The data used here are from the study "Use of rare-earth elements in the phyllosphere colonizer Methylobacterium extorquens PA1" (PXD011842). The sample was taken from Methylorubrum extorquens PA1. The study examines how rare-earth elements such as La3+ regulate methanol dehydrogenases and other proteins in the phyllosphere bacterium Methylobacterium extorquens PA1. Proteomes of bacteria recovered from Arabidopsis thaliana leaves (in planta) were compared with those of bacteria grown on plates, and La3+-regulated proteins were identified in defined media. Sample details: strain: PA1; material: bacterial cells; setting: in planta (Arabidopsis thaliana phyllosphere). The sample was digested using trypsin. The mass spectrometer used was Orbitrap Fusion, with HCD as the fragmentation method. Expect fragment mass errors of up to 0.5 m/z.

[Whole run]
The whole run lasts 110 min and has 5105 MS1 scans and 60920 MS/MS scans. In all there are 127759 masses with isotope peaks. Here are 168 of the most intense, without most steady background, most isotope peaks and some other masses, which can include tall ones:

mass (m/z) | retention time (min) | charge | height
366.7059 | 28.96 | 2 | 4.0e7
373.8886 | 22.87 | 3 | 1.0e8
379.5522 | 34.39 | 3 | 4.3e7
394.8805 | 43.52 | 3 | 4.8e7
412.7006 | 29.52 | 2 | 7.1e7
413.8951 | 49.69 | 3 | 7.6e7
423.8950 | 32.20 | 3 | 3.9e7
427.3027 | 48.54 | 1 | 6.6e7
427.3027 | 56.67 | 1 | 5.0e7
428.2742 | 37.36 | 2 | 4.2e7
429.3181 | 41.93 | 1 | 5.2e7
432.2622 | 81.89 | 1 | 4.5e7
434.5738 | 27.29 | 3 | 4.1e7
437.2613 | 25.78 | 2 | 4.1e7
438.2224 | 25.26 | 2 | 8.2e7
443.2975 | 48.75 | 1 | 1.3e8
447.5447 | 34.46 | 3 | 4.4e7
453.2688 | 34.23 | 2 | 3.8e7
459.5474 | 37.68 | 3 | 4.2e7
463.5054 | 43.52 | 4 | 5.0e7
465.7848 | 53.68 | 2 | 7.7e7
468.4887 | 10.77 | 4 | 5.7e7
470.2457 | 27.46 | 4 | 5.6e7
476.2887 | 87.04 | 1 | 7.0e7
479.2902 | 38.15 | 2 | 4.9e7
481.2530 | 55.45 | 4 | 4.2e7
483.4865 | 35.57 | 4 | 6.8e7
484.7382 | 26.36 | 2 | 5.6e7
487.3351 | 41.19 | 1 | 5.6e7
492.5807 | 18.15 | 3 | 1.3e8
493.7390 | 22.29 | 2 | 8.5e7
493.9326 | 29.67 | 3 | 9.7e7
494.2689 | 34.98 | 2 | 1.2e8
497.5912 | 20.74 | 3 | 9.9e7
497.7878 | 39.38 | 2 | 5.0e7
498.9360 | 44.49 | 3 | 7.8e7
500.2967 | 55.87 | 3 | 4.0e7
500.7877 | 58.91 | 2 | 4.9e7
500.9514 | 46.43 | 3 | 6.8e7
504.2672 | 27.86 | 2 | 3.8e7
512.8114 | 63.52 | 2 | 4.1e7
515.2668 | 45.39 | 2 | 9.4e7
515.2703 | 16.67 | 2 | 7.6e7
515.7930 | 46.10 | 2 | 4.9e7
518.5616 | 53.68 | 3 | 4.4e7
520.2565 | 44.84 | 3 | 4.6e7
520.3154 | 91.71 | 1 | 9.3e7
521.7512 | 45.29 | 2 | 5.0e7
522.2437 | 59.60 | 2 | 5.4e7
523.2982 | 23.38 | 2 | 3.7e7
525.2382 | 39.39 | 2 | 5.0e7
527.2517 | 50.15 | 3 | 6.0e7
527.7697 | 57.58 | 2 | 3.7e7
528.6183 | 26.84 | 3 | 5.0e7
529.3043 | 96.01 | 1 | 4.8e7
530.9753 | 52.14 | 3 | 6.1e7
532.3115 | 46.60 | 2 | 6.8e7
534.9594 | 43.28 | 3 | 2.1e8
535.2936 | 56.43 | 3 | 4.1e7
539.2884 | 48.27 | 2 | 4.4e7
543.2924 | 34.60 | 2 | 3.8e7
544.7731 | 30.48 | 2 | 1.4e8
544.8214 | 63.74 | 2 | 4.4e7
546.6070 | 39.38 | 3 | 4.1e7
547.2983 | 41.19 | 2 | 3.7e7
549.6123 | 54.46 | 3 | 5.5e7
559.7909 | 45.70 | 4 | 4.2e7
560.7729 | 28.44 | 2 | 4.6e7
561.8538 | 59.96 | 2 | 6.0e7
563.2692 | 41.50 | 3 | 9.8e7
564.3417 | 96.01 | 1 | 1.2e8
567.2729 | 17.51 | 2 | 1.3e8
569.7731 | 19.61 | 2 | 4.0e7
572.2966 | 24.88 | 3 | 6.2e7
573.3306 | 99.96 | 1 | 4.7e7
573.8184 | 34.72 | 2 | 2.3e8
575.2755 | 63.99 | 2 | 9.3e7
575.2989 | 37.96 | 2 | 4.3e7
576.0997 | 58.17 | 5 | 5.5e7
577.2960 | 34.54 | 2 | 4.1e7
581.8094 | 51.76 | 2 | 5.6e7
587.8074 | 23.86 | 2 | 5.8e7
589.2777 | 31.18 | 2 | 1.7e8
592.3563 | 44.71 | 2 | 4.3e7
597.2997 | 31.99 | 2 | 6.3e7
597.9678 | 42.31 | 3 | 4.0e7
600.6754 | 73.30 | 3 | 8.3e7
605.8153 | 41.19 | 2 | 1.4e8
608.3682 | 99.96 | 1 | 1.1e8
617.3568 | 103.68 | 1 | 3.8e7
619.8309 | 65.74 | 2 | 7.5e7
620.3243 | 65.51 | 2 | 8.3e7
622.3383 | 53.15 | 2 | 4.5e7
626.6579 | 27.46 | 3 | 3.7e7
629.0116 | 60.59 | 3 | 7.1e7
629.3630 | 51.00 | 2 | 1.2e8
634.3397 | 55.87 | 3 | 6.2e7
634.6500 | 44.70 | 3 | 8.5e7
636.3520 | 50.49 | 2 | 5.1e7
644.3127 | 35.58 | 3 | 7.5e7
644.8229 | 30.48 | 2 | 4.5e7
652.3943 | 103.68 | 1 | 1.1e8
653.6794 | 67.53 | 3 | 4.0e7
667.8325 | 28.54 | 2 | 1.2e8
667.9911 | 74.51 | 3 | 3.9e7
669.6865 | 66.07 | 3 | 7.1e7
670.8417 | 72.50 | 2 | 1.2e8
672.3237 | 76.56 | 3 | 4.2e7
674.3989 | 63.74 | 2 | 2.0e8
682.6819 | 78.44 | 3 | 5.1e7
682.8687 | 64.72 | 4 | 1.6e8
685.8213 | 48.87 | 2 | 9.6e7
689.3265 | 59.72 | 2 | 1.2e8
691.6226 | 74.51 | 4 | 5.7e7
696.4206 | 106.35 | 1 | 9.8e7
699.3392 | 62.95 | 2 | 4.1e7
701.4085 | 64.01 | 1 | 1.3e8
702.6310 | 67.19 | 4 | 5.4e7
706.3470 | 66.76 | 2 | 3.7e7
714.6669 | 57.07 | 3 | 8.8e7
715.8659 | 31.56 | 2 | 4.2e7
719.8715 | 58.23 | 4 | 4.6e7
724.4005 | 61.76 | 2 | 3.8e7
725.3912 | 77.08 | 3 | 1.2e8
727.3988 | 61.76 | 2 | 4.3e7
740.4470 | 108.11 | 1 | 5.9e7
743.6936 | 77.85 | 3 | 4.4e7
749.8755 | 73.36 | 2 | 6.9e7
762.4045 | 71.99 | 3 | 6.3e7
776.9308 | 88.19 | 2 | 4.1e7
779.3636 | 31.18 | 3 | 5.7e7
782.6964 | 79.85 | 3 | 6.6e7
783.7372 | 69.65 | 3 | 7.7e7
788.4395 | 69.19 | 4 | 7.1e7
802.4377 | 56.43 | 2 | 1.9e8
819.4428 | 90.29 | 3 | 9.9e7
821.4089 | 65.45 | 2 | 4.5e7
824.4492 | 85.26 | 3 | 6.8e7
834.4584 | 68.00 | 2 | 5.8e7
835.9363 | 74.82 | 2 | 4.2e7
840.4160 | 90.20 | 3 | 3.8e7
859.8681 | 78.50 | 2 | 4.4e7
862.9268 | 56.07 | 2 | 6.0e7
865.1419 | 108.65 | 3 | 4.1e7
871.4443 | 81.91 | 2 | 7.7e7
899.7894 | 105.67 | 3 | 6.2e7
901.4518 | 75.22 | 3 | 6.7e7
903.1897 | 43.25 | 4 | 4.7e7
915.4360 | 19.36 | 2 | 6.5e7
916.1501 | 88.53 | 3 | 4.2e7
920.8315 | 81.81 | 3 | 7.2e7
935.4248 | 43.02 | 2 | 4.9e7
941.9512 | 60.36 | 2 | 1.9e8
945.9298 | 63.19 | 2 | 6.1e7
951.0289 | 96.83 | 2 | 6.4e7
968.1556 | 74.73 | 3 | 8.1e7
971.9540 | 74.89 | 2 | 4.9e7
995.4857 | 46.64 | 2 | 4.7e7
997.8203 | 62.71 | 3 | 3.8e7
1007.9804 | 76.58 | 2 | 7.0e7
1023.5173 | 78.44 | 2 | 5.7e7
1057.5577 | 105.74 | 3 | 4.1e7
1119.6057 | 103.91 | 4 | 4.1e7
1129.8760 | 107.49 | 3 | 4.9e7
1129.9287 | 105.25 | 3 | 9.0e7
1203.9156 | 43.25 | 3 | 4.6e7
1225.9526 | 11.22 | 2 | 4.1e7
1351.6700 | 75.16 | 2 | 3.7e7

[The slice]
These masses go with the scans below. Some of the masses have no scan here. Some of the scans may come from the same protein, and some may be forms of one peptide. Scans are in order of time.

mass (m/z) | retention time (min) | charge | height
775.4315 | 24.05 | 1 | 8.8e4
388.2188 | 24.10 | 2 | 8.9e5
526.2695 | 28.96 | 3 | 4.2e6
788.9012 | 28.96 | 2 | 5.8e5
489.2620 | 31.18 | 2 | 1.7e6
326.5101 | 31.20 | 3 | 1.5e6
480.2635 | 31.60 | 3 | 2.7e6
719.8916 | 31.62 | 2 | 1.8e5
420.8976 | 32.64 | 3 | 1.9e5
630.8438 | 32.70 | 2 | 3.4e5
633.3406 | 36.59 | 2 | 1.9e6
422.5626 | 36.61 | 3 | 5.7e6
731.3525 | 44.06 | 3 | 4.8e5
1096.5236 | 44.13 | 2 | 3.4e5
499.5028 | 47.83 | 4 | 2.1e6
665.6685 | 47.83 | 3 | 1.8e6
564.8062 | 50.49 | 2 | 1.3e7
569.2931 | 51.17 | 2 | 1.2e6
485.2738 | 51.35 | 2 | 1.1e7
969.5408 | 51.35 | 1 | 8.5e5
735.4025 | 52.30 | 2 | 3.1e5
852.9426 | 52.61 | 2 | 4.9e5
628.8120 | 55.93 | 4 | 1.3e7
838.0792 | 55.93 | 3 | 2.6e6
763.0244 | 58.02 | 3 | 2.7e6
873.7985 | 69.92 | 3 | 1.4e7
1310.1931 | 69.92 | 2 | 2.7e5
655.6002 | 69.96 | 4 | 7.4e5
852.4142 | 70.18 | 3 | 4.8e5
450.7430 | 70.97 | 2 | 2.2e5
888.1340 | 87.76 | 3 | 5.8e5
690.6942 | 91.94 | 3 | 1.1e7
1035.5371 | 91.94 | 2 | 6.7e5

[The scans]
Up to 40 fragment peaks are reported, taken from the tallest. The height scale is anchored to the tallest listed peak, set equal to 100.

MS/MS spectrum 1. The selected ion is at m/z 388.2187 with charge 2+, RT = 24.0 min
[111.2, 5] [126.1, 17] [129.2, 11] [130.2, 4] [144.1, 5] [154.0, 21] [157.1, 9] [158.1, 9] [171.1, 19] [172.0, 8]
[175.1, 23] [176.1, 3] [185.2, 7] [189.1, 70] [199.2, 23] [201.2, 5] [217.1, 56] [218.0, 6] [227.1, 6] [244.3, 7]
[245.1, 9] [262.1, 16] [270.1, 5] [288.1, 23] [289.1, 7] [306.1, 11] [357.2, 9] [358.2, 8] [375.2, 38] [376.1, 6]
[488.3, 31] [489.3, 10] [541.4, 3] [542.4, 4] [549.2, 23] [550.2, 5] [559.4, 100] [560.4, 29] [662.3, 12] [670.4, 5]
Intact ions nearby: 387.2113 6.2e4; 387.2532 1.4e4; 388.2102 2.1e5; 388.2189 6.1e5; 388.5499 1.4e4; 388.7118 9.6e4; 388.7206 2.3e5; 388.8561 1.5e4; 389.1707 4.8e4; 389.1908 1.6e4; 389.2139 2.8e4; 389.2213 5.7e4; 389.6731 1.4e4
Ranking:
  SEALLSR (99%)
From: Uncharacterized protein (KEC54_13295, A0AAX3WQT9, Methylorubrum extorquens)
Peaks accounted for: {"559.4": "y(5)", "189.1": "a(2)", "217.1": "b(2)", "375.2": "y(3)", "488.3": "y(4)", "560.4": "y(5) iso1", "175.1": "y(1)", "288.1": "b(3)", "199.2": "b(2)-18", "262.1": "y(2)", "489.3": "y(4) iso1", "245.1": "y(2)-17 or y(4)^2", "357.2": "y(3)-18", "157.1": "y(1)-18", "376.1": "y(3) iso1", "670.4": "y(6)-18", "270.1": "b(3)-18", "542.4": "y(5)-17", "541.4": "y(5)-18"}

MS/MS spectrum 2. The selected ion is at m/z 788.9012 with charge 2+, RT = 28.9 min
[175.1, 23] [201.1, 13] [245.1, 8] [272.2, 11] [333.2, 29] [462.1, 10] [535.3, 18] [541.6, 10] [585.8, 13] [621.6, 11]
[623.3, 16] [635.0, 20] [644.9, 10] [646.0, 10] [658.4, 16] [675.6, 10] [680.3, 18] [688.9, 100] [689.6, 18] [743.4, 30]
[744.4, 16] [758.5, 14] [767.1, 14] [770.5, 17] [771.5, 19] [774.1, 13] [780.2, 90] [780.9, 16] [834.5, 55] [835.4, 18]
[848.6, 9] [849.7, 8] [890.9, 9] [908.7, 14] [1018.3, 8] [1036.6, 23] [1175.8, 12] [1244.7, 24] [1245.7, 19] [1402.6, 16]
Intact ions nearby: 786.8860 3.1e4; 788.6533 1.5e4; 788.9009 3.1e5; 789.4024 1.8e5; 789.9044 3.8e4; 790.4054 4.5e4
Ranking:
  AEALRSDATSIEASR (99%)
From: DUF4142 domain-containing protein (TK0001_0432, A0A2N9AI62, Methylorubrum extorquens)
Peaks accounted for: {"688.9": "y(13)^2", "780.2": "precursor-18^2", "834.5": "y(8)", "743.4": "b(7)", "333.2": "y(3)", "1244.7": "b(12)", "1036.6": "y(10)", "175.1": "y(1)", "1245.7": "b(12) iso1", "835.4": "y(8) iso1", "1402.6": "b(14)", "658.4": "b(13)^2", "744.4": "b(7) iso1", "201.1": "b(2)", "272.2": "b(3)", "462.1": "y(4)", "245.1": "y(2)-17"}

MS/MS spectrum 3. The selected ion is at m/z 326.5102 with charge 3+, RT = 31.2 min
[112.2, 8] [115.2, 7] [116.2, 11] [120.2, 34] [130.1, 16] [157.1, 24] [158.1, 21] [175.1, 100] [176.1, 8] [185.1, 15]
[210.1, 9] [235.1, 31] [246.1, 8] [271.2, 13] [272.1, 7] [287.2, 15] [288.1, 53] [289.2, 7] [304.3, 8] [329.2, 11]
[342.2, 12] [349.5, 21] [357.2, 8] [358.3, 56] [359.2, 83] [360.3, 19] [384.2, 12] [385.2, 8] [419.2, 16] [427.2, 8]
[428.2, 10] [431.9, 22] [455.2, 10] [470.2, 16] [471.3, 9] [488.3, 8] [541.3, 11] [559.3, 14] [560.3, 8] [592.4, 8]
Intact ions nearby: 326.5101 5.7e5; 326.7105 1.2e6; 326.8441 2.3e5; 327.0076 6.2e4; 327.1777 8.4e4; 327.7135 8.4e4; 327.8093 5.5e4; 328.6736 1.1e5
Ranking:
  DFRAEALR (99%)
From: DUF4142 domain-containing protein (TK0001_0432, A0A2N9AI62, Methylorubrum extorquens)
Peaks accounted for: {"175.1": "y(1)", "359.2": "y(3)", "358.3": "y(6)^2", "288.1": "y(2)", "120.2": "imm F", "235.1": "a(2)", "157.1": "y(1)-18", "431.9": "y(7)^2", "360.3": "y(3) iso1", "470.2": "y(4)-18", "419.2": "b(3)", "559.3": "y(5)", "271.2": "y(2)-17 or y(5)-18^2", "342.2": "y(3)-17", "541.3": "y(5)-18", "210.1": "b(3)^2", "246.1": "b(4)^2 or b(2)-17", "488.3": "y(4)"}

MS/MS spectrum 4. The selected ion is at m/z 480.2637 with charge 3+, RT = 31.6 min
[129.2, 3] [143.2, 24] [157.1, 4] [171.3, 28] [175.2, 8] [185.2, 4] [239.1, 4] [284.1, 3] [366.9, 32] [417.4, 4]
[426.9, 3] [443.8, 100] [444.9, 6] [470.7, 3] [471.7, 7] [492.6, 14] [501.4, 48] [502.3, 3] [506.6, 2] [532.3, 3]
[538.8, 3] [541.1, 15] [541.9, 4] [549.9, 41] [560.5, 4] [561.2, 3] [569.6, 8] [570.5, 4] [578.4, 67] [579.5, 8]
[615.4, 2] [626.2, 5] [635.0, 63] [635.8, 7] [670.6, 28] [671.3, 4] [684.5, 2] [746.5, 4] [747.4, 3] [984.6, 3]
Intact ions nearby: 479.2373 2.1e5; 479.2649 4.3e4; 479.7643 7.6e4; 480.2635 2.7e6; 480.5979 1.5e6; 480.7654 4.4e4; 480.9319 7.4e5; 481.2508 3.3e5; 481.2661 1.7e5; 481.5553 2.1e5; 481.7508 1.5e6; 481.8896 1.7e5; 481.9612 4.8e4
Ranking:
  VALGPN[Deamidated]GQQRLER (95%)
From: DUF4142 domain-containing protein (TK0001_0432, A0A2N9AI62, Methylorubrum extorquens)
Peaks accounted for: {"443.8": "y(7)^2", "578.4": "y(10)^2", "635.0": "y(11)^2", "501.4": "y(8)^2", "549.9": "y(9)^2", "366.9": "y(9)^3", "670.6": "y(12)^2", "171.3": "b(2)", "143.2": "a(2)", "541.1": "y(9)-18^2", "492.6": "y(8)-18^2", "569.6": "y(10)-18^2", "175.2": "y(1)", "157.1": "y(1)-18", "417.4": "y(3)", "984.6": "y(8)-17", "284.1": "b(3)", "684.5": "y(5)-17"}

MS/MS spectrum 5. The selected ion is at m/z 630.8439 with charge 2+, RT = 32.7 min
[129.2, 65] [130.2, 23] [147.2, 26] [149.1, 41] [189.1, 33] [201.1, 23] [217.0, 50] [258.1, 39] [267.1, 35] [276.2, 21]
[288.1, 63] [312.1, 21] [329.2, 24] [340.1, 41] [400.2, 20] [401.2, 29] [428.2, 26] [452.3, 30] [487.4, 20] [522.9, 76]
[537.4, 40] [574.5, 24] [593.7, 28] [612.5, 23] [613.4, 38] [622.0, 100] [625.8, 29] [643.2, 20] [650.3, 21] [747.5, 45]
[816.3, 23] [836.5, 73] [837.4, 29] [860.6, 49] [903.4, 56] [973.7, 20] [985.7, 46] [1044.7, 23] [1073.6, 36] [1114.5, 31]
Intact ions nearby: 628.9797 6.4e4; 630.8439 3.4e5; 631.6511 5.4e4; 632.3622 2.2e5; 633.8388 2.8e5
Compared with scan 1, this peptide measures about 485.25 Da heavier. Recurring here: that scan's b(2) and b(3). Moved by the same mass: that scan's y(2) to 747.5 (y(6) here), y(3) to 860.6 (y(7) here), y(4) to 973.7 (y(8) here), y(5) to 1044.7 (y(9) here).
Ranking:
  SEALLSRVEEK (99%)
From: Uncharacterized protein (KEC54_13295, A0AAX3WQT9, Methylorubrum extorquens)
Peaks accounted for: {"622.0": "precursor-18^2", "522.9": "y(9)^2", "129.2": "y(1)-18", "288.1": "b(3)", "217.0": "b(2)", "860.6": "y(7)", "985.7": "b(9)", "747.5": "y(6)", "189.1": "a(2)", "1114.5": "b(10)", "401.2": "b(4)", "147.2": "y(1)", "1044.7": "y(9)", "276.2": "y(2)", "973.7": "y(8)", "487.4": "y(8)^2"}

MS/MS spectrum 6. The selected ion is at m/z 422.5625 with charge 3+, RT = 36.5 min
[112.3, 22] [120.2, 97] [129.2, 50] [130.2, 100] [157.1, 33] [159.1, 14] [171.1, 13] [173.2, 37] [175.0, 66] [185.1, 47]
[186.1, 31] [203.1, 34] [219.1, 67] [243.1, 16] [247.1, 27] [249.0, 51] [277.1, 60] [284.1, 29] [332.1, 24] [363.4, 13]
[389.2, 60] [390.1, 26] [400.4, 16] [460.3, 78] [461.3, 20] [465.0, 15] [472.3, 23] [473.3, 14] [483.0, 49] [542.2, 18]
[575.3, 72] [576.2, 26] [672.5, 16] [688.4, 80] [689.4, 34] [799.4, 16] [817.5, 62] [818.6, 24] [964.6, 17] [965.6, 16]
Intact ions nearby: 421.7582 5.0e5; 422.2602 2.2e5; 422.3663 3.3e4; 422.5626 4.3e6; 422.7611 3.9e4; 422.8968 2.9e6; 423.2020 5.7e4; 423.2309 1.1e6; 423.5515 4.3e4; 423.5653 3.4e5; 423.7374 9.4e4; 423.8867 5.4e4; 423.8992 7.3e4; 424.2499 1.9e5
Ranking:
  TTVFEIDAGGKK (99%)
From: Large ribosomal subunit protein bL25 (rplY, A9W5L4, Methylorubrum extorquens)
Peaks accounted for: {"120.2": "imm F", "688.4": "y(7)", "460.3": "y(5)", "575.3": "y(6)", "175.0": "a(2)", "817.5": "y(8)", "389.2": "y(4)", "129.2": "y(1)-18", "483.0": "y(9)^2", "185.1": "b(2)-18", "689.4": "y(7) iso1", "203.1": "b(2)", "284.1": "b(3)-18", "576.2": "y(6) iso1", "332.1": "y(3)", "818.6": "y(8) iso1", "461.3": "y(5) iso1", "964.6": "y(9)", "400.4": "y(8)-18^2", "799.4": "y(8)-18"}

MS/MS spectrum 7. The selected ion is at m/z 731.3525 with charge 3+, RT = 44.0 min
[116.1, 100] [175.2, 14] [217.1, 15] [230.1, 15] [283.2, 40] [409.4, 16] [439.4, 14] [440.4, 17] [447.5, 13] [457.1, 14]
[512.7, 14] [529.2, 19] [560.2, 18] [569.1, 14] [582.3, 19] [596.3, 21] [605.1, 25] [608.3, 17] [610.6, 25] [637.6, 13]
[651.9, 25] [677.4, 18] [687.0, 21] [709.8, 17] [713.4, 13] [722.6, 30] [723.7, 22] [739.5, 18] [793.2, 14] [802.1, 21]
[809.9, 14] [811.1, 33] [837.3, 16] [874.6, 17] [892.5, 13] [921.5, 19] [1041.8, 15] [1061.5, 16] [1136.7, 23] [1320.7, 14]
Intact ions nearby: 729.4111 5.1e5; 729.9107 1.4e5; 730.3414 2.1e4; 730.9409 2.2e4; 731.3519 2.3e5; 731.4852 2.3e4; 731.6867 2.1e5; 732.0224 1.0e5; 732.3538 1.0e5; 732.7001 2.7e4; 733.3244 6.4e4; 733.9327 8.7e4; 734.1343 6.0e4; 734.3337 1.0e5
Ranking:
  MLPHSLGGQSQTTPANPSASNP (90%)
From: Uncharacterized protein (KEC54_13295, A0AAX3WQT9, Methylorubrum extorquens)
Peaks accounted for: {"116.1": "y(1)", "811.1": "b(16)^2", "1136.7": "b(11)", "802.1": "b(16)-18^2", "921.5": "b(9)", "739.5": "y(8)-18", "837.3": "y(9)-17", "230.1": "y(2)", "217.1": "a(2)", "569.1": "b(11)^2", "1320.7": "b(13)-18", "457.1": "y(5)-18"}

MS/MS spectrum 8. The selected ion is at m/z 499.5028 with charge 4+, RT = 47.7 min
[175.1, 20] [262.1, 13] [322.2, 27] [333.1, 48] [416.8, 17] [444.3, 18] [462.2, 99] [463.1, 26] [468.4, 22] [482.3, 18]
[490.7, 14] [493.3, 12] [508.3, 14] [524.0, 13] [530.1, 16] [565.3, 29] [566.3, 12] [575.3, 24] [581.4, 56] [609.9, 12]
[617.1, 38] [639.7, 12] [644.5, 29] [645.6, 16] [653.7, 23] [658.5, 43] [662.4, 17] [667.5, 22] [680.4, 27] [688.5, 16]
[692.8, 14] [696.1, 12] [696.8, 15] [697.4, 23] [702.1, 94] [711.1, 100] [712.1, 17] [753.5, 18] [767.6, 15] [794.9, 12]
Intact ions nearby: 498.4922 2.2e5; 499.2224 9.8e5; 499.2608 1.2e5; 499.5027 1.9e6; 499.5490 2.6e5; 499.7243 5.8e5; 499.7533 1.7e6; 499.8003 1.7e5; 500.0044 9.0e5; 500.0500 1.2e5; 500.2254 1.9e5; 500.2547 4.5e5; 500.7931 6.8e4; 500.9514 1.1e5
Relative to scan 2, this peptide measures about 418.19 Da heavier. Shared peaks include scan 2's y(1), y(3) and y(4).
Ranking:
  DFRAEALRSDATSIEASR (99%)
From: DUF4142 domain-containing protein (TK0001_0432, A0A2N9AI62, Methylorubrum extorquens)
Peaks accounted for: {"711.1": "b(13)^2", "462.2": "y(4)", "702.1": "b(13)-18^2", "581.4": "b(10)^2", "333.1": "y(3)", "658.5": "b(12)-18^2", "617.1": "b(11)^2", "463.1": "y(4) iso1", "575.3": "y(5)", "653.7": "y(12)^2", "667.5": "b(12)^2", "175.1": "y(1)", "444.3": "y(4)-18", "753.5": "y(14)^2", "662.4": "y(6)", "767.6": "b(14)^2", "262.1": "y(2)", "524.0": "b(9)^2"}

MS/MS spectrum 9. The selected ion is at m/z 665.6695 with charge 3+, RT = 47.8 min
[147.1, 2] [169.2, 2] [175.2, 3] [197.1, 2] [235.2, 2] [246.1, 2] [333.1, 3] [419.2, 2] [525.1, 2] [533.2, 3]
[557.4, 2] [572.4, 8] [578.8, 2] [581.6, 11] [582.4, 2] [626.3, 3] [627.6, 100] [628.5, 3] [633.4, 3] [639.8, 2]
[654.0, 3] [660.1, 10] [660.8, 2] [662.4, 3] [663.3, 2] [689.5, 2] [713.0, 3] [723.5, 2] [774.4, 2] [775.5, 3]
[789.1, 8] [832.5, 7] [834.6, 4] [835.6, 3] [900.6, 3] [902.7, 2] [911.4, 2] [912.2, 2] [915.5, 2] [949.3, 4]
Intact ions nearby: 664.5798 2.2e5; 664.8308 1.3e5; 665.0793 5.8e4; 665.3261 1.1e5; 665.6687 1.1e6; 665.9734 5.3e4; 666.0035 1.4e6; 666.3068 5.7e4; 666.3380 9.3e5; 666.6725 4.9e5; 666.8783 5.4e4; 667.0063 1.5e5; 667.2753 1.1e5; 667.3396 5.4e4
Same neutral mass as scan 8, in a different charge state and at about the same time. Shared peaks include that scan's b(10)^2, y(1), y(3) and y(6).
Ranking:
  DFRAEALRSDATSIEASR (90%)
From: DUF4142 domain-containing protein (TK0001_0432, A0A2N9AI62, Methylorubrum extorquens)
Peaks accounted for: {"627.6": "y(17)^3", "581.6": "b(10)^2", "660.1": "precursor-18^3", "789.1": "y(15)^2", "834.6": "y(8)", "949.3": "y(9)", "333.1": "y(3)", "662.4": "y(6)", "175.2": "y(1)", "557.4": "y(5)-18"}

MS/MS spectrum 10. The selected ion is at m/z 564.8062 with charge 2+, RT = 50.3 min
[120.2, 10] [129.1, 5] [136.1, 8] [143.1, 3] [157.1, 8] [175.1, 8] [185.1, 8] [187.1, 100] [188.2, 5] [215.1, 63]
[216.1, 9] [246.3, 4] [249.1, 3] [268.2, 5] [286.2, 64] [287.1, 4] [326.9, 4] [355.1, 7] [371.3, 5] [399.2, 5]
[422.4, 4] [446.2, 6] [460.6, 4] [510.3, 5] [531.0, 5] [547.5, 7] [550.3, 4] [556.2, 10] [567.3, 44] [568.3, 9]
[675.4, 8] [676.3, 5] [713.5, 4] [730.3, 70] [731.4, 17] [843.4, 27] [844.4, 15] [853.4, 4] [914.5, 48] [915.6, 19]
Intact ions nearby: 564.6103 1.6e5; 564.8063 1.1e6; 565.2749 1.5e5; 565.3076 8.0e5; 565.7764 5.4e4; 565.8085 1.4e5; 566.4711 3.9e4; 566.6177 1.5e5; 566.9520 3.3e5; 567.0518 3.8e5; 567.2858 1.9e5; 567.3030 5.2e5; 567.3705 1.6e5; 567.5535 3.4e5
Ranking:
  TLALYGTYAR (99%)
From: DUF4142 domain-containing protein (TK0001_0432, A0A2N9AI62, Methylorubrum extorquens)
Peaks accounted for: {"187.1": "a(2)", "730.3": "y(6)", "286.2": "b(3)", "215.1": "b(2)", "914.5": "y(8)", "567.3": "y(5)", "843.4": "y(7)", "915.6": "y(8) iso1", "731.4": "y(6) iso1", "844.4": "y(7) iso1", "568.3": "y(5) iso1", "157.1": "y(1)-18", "175.1": "y(1)", "136.1": "imm Y", "371.3": "a(4)", "268.2": "b(3)-18", "510.3": "y(4)", "399.2": "b(4)", "246.3": "y(2)", "550.3": "y(5)-17", "422.4": "y(7)^2"}

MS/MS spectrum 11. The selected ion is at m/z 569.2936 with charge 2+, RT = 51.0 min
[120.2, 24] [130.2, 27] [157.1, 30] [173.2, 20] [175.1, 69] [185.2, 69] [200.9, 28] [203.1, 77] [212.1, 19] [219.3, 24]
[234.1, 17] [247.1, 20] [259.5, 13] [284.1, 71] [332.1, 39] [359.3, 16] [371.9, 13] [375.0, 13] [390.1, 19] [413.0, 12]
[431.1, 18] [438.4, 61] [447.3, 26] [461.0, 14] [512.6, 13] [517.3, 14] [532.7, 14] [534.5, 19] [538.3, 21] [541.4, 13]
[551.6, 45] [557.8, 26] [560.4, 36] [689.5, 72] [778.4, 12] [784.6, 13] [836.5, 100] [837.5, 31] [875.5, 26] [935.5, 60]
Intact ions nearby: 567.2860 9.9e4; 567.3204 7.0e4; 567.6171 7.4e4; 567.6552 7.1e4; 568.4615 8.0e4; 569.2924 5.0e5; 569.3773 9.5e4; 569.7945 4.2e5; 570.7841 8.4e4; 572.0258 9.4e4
Against scan 6, this peptide measures about 128.09 Da lighter. The peaks in common include scan 6's b(2). Shifted by that mass: that scan's y(5) to 332.1 (y(4) here), y(6) to 447.3 (y(5) here), y(8) to 689.5 (y(7) here), y(9) to 836.5 (y(8) here).
Ranking:
  TTVFEIDAGGK (99%)
From: Large ribosomal subunit protein bL25 (rplY, A9W5L4, Methylorubrum extorquens)
Peaks accounted for: {"836.5": "y(8)", "203.1": "b(2)", "689.5": "y(7)", "284.1": "b(3)-18", "185.2": "b(2)-18", "175.1": "a(2)", "935.5": "y(9)", "332.1": "y(4)", "837.5": "y(8) iso1", "130.2": "y(1)-17", "447.3": "y(5)", "120.2": "imm F", "778.4": "a(7)"}

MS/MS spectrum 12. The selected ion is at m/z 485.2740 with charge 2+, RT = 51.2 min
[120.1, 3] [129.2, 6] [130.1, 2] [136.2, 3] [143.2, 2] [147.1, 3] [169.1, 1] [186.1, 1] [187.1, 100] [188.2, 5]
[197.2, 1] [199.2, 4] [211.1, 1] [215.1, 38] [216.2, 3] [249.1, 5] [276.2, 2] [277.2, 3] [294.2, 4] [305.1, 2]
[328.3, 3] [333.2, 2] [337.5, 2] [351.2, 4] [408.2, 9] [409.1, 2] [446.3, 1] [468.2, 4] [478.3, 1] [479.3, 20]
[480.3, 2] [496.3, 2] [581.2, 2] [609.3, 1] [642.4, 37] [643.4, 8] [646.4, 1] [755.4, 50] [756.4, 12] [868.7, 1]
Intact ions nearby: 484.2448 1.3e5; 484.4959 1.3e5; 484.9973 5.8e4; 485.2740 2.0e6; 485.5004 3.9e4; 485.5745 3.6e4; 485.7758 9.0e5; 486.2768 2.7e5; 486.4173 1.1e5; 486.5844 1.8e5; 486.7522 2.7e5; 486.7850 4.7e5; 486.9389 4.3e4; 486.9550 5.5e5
Ranking:
  TLIYAGGFK (99%)
From: Large ribosomal subunit protein bL25 (rplY, A9W5L4, Methylorubrum extorquens)
Peaks accounted for: {"187.1": "a(2)", "755.4": "y(7)", "215.1": "b(2)", "642.4": "y(6)", "479.3": "y(5)", "756.4": "y(7) iso1", "408.2": "y(4)", "643.4": "y(6) iso1", "129.2": "y(1)-18", "351.2": "y(3)", "294.2": "y(2)", "136.2": "imm Y", "328.3": "b(3)", "147.1": "y(1)", "277.2": "y(2)-17", "120.1": "imm F", "480.3": "y(5) iso1", "409.1": "y(4) iso1"}

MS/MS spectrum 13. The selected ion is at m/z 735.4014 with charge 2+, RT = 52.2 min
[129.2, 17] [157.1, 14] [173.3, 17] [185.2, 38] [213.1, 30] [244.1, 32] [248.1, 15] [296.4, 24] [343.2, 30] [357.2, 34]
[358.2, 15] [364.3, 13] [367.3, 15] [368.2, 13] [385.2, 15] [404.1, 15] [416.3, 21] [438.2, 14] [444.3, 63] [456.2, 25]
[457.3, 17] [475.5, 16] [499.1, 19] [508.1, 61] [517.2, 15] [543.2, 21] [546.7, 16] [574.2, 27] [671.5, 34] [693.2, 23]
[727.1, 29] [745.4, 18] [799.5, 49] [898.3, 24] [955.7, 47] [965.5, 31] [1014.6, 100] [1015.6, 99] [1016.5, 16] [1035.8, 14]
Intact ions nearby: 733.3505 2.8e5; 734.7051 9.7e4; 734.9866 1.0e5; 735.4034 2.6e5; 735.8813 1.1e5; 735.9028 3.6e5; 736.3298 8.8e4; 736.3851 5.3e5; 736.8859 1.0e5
Ranking:
  IVTAAPGDTVEGLAR (90%)
From: Peptidase M48 domain-containing protein (TK0001_2420, A0A2N9ANZ3, Methylorubrum extorquens)
Peaks accounted for: {"1014.6": "y(10)", "508.1": "y(10)^2", "185.2": "a(2)", "357.2": "a(4)", "213.1": "b(2)", "456.2": "b(5)", "416.3": "y(4)", "745.4": "y(7)", "385.2": "b(4)", "367.3": "b(4)-18", "438.2": "b(5)-18", "157.1": "y(1)-18", "364.3": "y(7)-18^2"}

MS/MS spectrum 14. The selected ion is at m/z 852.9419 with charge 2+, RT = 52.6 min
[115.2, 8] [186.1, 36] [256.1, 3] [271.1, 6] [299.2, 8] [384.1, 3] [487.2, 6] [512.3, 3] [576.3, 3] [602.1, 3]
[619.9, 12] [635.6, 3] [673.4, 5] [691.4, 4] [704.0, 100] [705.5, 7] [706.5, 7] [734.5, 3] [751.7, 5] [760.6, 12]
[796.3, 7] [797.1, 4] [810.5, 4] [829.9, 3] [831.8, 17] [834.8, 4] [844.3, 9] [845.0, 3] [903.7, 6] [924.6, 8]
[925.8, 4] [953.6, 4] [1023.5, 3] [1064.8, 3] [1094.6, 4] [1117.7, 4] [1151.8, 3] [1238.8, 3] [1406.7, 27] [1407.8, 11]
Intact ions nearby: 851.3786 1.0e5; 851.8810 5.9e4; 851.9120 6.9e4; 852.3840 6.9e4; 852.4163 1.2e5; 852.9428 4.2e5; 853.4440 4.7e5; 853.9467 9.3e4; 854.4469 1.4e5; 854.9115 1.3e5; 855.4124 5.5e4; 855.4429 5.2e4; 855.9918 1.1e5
Ranking:
  [Carbamyl]-AALPASGAVNHADQLAR (85%)
From: Uncharacterized protein (KEC54_13295, A0AAX3WQT9, Methylorubrum extorquens)
Peaks accounted for: {"704.0": "y(14)^2", "186.1": "b(2)", "1406.7": "y(14)", "760.6": "y(15)^2", "619.9": "y(12)^2", "1407.8": "y(14) iso1", "844.3": "precursor-18^2", "924.6": "y(8)", "115.2": "b(1)", "299.2": "b(3)", "487.2": "y(4)", "271.1": "a(3)", "673.4": "y(6)", "1094.6": "y(10)", "810.5": "y(7)", "925.8": "y(8) iso1", "1238.8": "y(12)", "1023.5": "y(9)", "1151.8": "y(11)", "576.3": "y(11)^2", "512.3": "y(9)^2"}

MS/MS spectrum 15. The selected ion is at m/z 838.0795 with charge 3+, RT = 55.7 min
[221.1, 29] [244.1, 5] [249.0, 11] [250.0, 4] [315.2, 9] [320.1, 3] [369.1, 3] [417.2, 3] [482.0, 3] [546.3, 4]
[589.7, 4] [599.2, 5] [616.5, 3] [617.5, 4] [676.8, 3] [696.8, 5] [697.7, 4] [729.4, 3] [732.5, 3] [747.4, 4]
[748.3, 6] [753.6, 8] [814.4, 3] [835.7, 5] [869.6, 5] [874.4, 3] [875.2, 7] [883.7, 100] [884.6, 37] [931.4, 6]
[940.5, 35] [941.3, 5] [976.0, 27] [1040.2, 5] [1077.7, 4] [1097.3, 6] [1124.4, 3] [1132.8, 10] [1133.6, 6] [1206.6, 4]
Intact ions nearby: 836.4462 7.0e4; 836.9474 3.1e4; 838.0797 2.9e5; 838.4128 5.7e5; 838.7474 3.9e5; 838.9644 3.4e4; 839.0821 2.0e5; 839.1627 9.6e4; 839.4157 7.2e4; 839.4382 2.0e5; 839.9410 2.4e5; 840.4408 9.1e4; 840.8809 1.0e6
Ranking:
  TFANEALPYIADEHAHSATLANR (99%)
From: DUF4142 domain-containing protein (TK0001_0432, A0A2N9AI62, Methylorubrum extorquens)
Peaks accounted for: {"883.7": "y(16)^2", "940.5": "y(9)", "221.1": "a(2)", "976.0": "y(18)^2", "249.0": "b(2)", "1132.8": "y(21)^2", "753.6": "y(14)^2", "1097.3": "y(20)^2", "1040.2": "y(19)^2", "869.6": "y(8)", "941.3": "y(9) iso1", "696.8": "y(13)^2", "546.3": "b(5)-17", "1206.6": "y(11)", "1077.7": "y(10)", "747.4": "b(7)", "732.5": "y(7)", "729.4": "b(7)-18", "320.1": "b(3)", "417.2": "b(4)-17"}

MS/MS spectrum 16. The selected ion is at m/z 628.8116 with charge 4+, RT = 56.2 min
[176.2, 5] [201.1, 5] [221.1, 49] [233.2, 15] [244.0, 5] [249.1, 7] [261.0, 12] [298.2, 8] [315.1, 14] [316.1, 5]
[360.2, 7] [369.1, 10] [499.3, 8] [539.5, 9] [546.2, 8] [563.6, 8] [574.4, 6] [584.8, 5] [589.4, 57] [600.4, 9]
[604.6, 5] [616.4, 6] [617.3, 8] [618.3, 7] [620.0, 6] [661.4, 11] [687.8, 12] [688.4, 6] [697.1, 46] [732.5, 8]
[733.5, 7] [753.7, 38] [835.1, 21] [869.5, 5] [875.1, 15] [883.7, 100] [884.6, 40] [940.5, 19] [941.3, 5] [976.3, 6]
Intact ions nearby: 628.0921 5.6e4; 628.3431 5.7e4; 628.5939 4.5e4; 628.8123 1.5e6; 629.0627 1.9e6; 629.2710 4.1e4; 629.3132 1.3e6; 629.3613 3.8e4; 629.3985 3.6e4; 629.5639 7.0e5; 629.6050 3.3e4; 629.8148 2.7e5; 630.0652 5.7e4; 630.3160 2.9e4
Same neutral mass as scan 15, in a different charge state and at about the same time. The peaks in common include scan 15's b(2), y(7), y(8), y(9), y(13)^2, y(14)^2 and y(16)^2.
Ranking:
  TFANEALPYIADEHAHSATLANR (99%)
From: DUF4142 domain-containing protein (TK0001_0432, A0A2N9AI62, Methylorubrum extorquens)
Peaks accounted for: {"883.7": "y(16)^2", "589.4": "y(16)^3", "221.1": "a(2)", "697.1": "y(13)^2", "753.7": "y(14)^2", "835.1": "y(15)^2", "940.5": "y(9)", "687.8": "y(13)-18^2 or y(19)-18^3", "661.4": "y(12)^2", "539.5": "y(10)^2", "617.3": "b(6)-17", "732.5": "y(7)", "546.2": "b(5)-17", "360.2": "y(3)", "249.1": "b(2)", "616.4": "b(6)-18", "574.4": "y(5)", "869.5": "y(8)", "941.3": "y(9) iso1"}

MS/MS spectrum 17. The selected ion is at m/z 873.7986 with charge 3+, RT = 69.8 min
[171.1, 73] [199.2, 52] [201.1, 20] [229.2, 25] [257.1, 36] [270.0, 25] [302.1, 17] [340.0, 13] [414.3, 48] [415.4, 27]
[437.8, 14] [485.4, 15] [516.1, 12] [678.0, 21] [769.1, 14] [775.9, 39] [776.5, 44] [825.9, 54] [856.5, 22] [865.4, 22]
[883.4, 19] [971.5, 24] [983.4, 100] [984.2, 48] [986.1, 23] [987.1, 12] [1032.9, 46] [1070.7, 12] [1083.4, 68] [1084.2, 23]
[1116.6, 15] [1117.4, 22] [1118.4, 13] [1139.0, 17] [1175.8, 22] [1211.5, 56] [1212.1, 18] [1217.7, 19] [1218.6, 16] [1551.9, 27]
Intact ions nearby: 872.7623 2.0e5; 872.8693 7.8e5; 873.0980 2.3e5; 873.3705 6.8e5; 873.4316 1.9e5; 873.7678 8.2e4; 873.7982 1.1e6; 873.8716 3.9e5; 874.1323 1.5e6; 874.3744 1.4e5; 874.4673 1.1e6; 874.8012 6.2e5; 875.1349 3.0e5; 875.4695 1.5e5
Ranking:
  VVAGQTVTVDVPVHFVNEDQAPGIK (99%)
From: Large ribosomal subunit protein bL25 (rplY, A9W5L4, Methylorubrum extorquens)
Peaks accounted for: {"983.4": "y(18)^2", "171.1": "a(2)", "1083.4": "y(20)^2", "1211.5": "y(23)^2", "825.9": "y(15)^2", "199.2": "b(2)", "414.3": "y(4)", "1032.9": "y(19)^2", "775.9": "y(14)^2 or b(15)^2", "270.0": "b(3)", "971.5": "y(9)", "1175.8": "y(22)^2", "678.0": "y(12)^2", "1217.7": "y(11)", "883.4": "y(16)^2", "1218.6": "y(11) iso1", "485.4": "y(5)", "1070.7": "y(10)"}

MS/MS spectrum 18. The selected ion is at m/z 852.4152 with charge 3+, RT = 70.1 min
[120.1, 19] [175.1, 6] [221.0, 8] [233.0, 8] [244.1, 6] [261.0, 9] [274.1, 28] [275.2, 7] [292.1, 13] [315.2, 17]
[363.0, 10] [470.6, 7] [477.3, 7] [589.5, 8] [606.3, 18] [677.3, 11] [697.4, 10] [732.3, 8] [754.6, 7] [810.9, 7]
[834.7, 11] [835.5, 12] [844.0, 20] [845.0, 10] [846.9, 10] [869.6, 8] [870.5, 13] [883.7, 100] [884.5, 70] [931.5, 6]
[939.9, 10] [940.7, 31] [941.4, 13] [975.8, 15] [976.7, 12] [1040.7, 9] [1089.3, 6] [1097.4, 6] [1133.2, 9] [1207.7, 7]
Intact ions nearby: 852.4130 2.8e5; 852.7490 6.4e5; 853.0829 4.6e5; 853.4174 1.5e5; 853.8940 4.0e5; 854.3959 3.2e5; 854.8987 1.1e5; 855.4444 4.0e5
Relative to scan 16, this peptide measures about 43.01 Da heavier. Shared peaks include scan 16's y(7), y(8) and y(16)^2. Shifted by that mass: that scan's b(2) to 292.1.
Ranking:
  [Carbamyl]-TFANEALPYIADEHAHSATLANR (90%)
From: DUF4142 domain-containing protein (TK0001_0432, A0A2N9AI62, Methylorubrum extorquens)
Peaks accounted for: {"883.7": "y(16)^2", "274.1": "b(2)-18", "844.0": "b(15)^2", "120.1": "imm F", "606.3": "b(5)", "975.8": "y(18)^2", "292.1": "b(2)", "870.5": "b(8)-17", "677.3": "b(6)", "939.9": "y(17)^2", "846.9": "precursor-18^3", "363.0": "b(3)", "869.6": "y(8)", "732.3": "y(7)", "477.3": "b(4)", "1097.4": "y(20)^2", "175.1": "y(1)"}

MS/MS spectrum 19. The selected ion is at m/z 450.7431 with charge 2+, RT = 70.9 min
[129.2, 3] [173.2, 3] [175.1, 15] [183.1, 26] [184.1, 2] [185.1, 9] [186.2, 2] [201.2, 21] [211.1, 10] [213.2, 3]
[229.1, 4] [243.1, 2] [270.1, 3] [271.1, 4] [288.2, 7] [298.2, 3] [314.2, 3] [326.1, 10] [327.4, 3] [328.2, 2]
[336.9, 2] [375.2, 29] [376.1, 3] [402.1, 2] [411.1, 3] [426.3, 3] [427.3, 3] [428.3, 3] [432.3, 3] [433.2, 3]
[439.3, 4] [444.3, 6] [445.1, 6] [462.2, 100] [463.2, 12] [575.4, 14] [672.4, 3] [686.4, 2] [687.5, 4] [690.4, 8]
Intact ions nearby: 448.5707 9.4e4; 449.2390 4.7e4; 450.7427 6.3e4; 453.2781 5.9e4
Ranking:
  [Gln->pyro-Glu]-QVDLSSLR (99%)
From: Uncharacterized protein (KEC54_13295, A0AAX3WQT9, Methylorubrum extorquens)
Peaks accounted for: {"462.2": "y(4)", "375.2": "y(3)", "183.1": "a(2)", "175.1": "y(1)", "575.4": "y(5)", "463.2": "y(4) iso1", "326.1": "b(3)", "211.1": "b(2)", "690.4": "y(6)", "288.2": "y(2)", "444.3": "y(4)-18", "439.3": "b(4)", "271.1": "y(2)-17", "376.1": "y(3) iso1", "270.1": "y(2)-18", "672.4": "y(6)-18", "298.2": "a(3)"}

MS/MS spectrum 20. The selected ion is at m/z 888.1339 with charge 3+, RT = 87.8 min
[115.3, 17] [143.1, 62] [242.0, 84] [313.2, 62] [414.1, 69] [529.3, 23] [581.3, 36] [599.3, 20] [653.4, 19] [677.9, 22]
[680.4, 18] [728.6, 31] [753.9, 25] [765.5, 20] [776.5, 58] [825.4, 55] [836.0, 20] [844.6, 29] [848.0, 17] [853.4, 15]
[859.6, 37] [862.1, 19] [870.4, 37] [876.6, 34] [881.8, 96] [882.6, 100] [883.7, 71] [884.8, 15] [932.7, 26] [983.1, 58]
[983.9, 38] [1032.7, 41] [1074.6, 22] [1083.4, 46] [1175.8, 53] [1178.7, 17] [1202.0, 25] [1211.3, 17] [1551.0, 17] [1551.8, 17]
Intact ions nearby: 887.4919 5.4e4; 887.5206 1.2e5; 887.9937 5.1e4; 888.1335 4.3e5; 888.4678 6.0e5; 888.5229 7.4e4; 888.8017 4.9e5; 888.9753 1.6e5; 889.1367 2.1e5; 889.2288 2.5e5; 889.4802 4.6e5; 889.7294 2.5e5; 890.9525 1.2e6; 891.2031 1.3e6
Compared with scan 17, the neutral mass is about 43.01 Da heavier. The peaks in common include scan 17's y(4), y(12)^2, y(18)^2, y(19)^2, y(20)^2, y(22)^2 and y(23)^2. Moved by the same mass: that scan's b(2) to 242.0, b(3) to 313.2.
Ranking:
  [Carbamyl]-VVAGQTVTVDVPVHFVNEDQAPGIK (85%)
From: Large ribosomal subunit protein bL25 (rplY, A9W5L4, Methylorubrum extorquens)
Peaks accounted for: {"242.0": "b(2)", "414.1": "y(4)", "143.1": "b(1)", "313.2": "b(3)", "983.1": "y(18)^2", "825.4": "y(15)^2", "1175.8": "y(22)^2", "1083.4": "y(20)^2", "1032.7": "y(19)^2", "581.3": "b(6)-18", "728.6": "y(7)", "932.7": "y(17)^2", "1202.0": "b(23)^2 or y(23)-18^2", "677.9": "y(12)^2", "599.3": "b(6)", "765.5": "y(21)^3", "680.4": "b(7)-18", "1211.3": "y(23)^2", "1551.8": "y(14) iso1", "1551.0": "y(14)"}

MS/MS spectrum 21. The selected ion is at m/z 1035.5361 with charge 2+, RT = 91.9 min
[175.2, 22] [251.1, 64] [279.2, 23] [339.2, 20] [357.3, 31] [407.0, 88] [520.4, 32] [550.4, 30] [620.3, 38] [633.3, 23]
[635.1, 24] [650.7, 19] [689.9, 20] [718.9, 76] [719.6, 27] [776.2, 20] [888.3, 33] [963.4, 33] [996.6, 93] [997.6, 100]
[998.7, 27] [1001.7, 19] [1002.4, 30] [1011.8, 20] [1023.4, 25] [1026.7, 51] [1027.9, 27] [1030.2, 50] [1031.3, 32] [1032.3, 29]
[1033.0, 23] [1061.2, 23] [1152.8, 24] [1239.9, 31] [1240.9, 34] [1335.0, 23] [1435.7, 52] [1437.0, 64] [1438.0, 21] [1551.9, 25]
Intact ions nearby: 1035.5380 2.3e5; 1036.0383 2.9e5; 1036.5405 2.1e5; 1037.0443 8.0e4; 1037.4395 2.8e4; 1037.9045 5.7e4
Ranking:
  DYQLDPVSGVPLHVDFLR (99%)
From: Large ribosomal subunit protein bL25 (rplY, A9W5L4, Methylorubrum extorquens)
Peaks accounted for: {"996.6": "y(8)", "407.0": "b(3)", "718.9": "y(13)^2", "251.1": "a(2)", "1435.7": "y(13)", "1026.7": "precursor-18^2", "620.3": "y(11)^2", "520.4": "b(4)", "1239.9": "y(11)", "550.4": "y(4)", "635.1": "b(5)", "1152.8": "y(10)", "279.2": "b(2)", "175.2": "y(1)", "776.2": "y(14)^2"}

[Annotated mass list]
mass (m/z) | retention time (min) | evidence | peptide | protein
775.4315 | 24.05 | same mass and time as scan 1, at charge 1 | SEALLSR | Uncharacterized protein (A0AAX3WQT9)
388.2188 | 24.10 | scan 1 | SEALLSR | Uncharacterized protein (A0AAX3WQT9)
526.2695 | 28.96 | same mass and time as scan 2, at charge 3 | AEALRSDATSIEASR | DUF4142 domain-containing protein (A0A2N9AI62)
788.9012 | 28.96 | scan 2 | AEALRSDATSIEASR | DUF4142 domain-containing protein (A0A2N9AI62)
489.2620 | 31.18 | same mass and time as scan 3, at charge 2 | DFRAEALR | DUF4142 domain-containing protein (A0A2N9AI62)
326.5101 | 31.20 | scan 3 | DFRAEALR | DUF4142 domain-containing protein (A0A2N9AI62)
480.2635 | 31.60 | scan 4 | VALGPN[Deamidated]GQQRLER | DUF4142 domain-containing protein (A0A2N9AI62)
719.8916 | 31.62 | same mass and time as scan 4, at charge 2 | VALGPN[Deamidated]GQQRLER | DUF4142 domain-containing protein (A0A2N9AI62)
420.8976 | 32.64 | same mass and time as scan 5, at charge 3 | SEALLSRVEEK | Uncharacterized protein (A0AAX3WQT9)
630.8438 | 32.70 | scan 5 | SEALLSRVEEK | Uncharacterized protein (A0AAX3WQT9)
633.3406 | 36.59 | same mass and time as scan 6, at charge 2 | TTVFEIDAGGKK | rplY
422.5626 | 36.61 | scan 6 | TTVFEIDAGGKK | rplY
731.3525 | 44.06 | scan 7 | MLPHSLGGQSQTTPANPSASNP | Uncharacterized protein (A0AAX3WQT9)
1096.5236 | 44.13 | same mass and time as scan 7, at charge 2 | MLPHSLGGQSQTTPANPSASNP | Uncharacterized protein (A0AAX3WQT9)
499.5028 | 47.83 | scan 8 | DFRAEALRSDATSIEASR | DUF4142 domain-containing protein (A0A2N9AI62)
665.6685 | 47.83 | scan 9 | DFRAEALRSDATSIEASR | DUF4142 domain-containing protein (A0A2N9AI62)
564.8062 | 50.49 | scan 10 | TLALYGTYAR | DUF4142 domain-containing protein (A0A2N9AI62)
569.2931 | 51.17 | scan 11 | TTVFEIDAGGK | rplY
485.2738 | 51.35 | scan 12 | TLIYAGGFK | rplY
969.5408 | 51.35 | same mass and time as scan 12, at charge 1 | TLIYAGGFK | rplY
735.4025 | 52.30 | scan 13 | IVTAAPGDTVEGLAR | Peptidase M48 domain-containing protein (A0A2N9ANZ3)
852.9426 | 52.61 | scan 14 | [Carbamyl]-AALPASGAVNHADQLAR | Uncharacterized protein (A0AAX3WQT9)
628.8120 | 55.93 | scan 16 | TFANEALPYIADEHAHSATLANR | DUF4142 domain-containing protein (A0A2N9AI62)
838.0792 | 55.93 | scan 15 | TFANEALPYIADEHAHSATLANR | DUF4142 domain-containing protein (A0A2N9AI62)
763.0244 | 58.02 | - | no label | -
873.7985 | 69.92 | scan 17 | VVAGQTVTVDVPVHFVNEDQAPGIK | rplY
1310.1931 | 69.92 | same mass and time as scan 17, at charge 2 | VVAGQTVTVDVPVHFVNEDQAPGIK | rplY
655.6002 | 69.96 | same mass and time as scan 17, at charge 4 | VVAGQTVTVDVPVHFVNEDQAPGIK | rplY
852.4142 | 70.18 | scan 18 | [Carbamyl]-TFANEALPYIADEHAHSATLANR | DUF4142 domain-containing protein (A0A2N9AI62)
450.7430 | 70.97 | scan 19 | [Gln->pyro-Glu]-QVDLSSLR | Uncharacterized protein (A0AAX3WQT9)
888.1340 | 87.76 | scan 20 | [Carbamyl]-VVAGQTVTVDVPVHFVNEDQAPGIK | rplY
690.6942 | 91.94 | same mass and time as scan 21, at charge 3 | DYQLDPVSGVPLHVDFLR | rplY
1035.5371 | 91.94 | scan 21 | DYQLDPVSGVPLHVDFLR | rplY

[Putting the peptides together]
- Scans 1, 5, 7, 14 and 19: 5 peptides of Uncharacterized protein (KEC54_13295, A0AAX3WQT9, Methylorubrum extorquens). These scans cover residues 40-56, 71-81, 95-102 and 147-168 of its 168 residues.
- Scans 2, 3, 4, 8, 9, 10, 15, 16 and 18: 6 peptides of DUF4142 domain-containing protein (TK0001_0432, A0A2N9AI62, Methylorubrum extorquens). These scans cover residues 45-62, 158-170, 195-204 and 213-235 of its 238 residues.
- Scans 6, 11, 12, 17, 20 and 21: 5 peptides of Large ribosomal subunit protein bL25 (rplY, A9W5L4, Methylorubrum extorquens). These scans cover residues 52-72 and 79-121 of its 228 residues.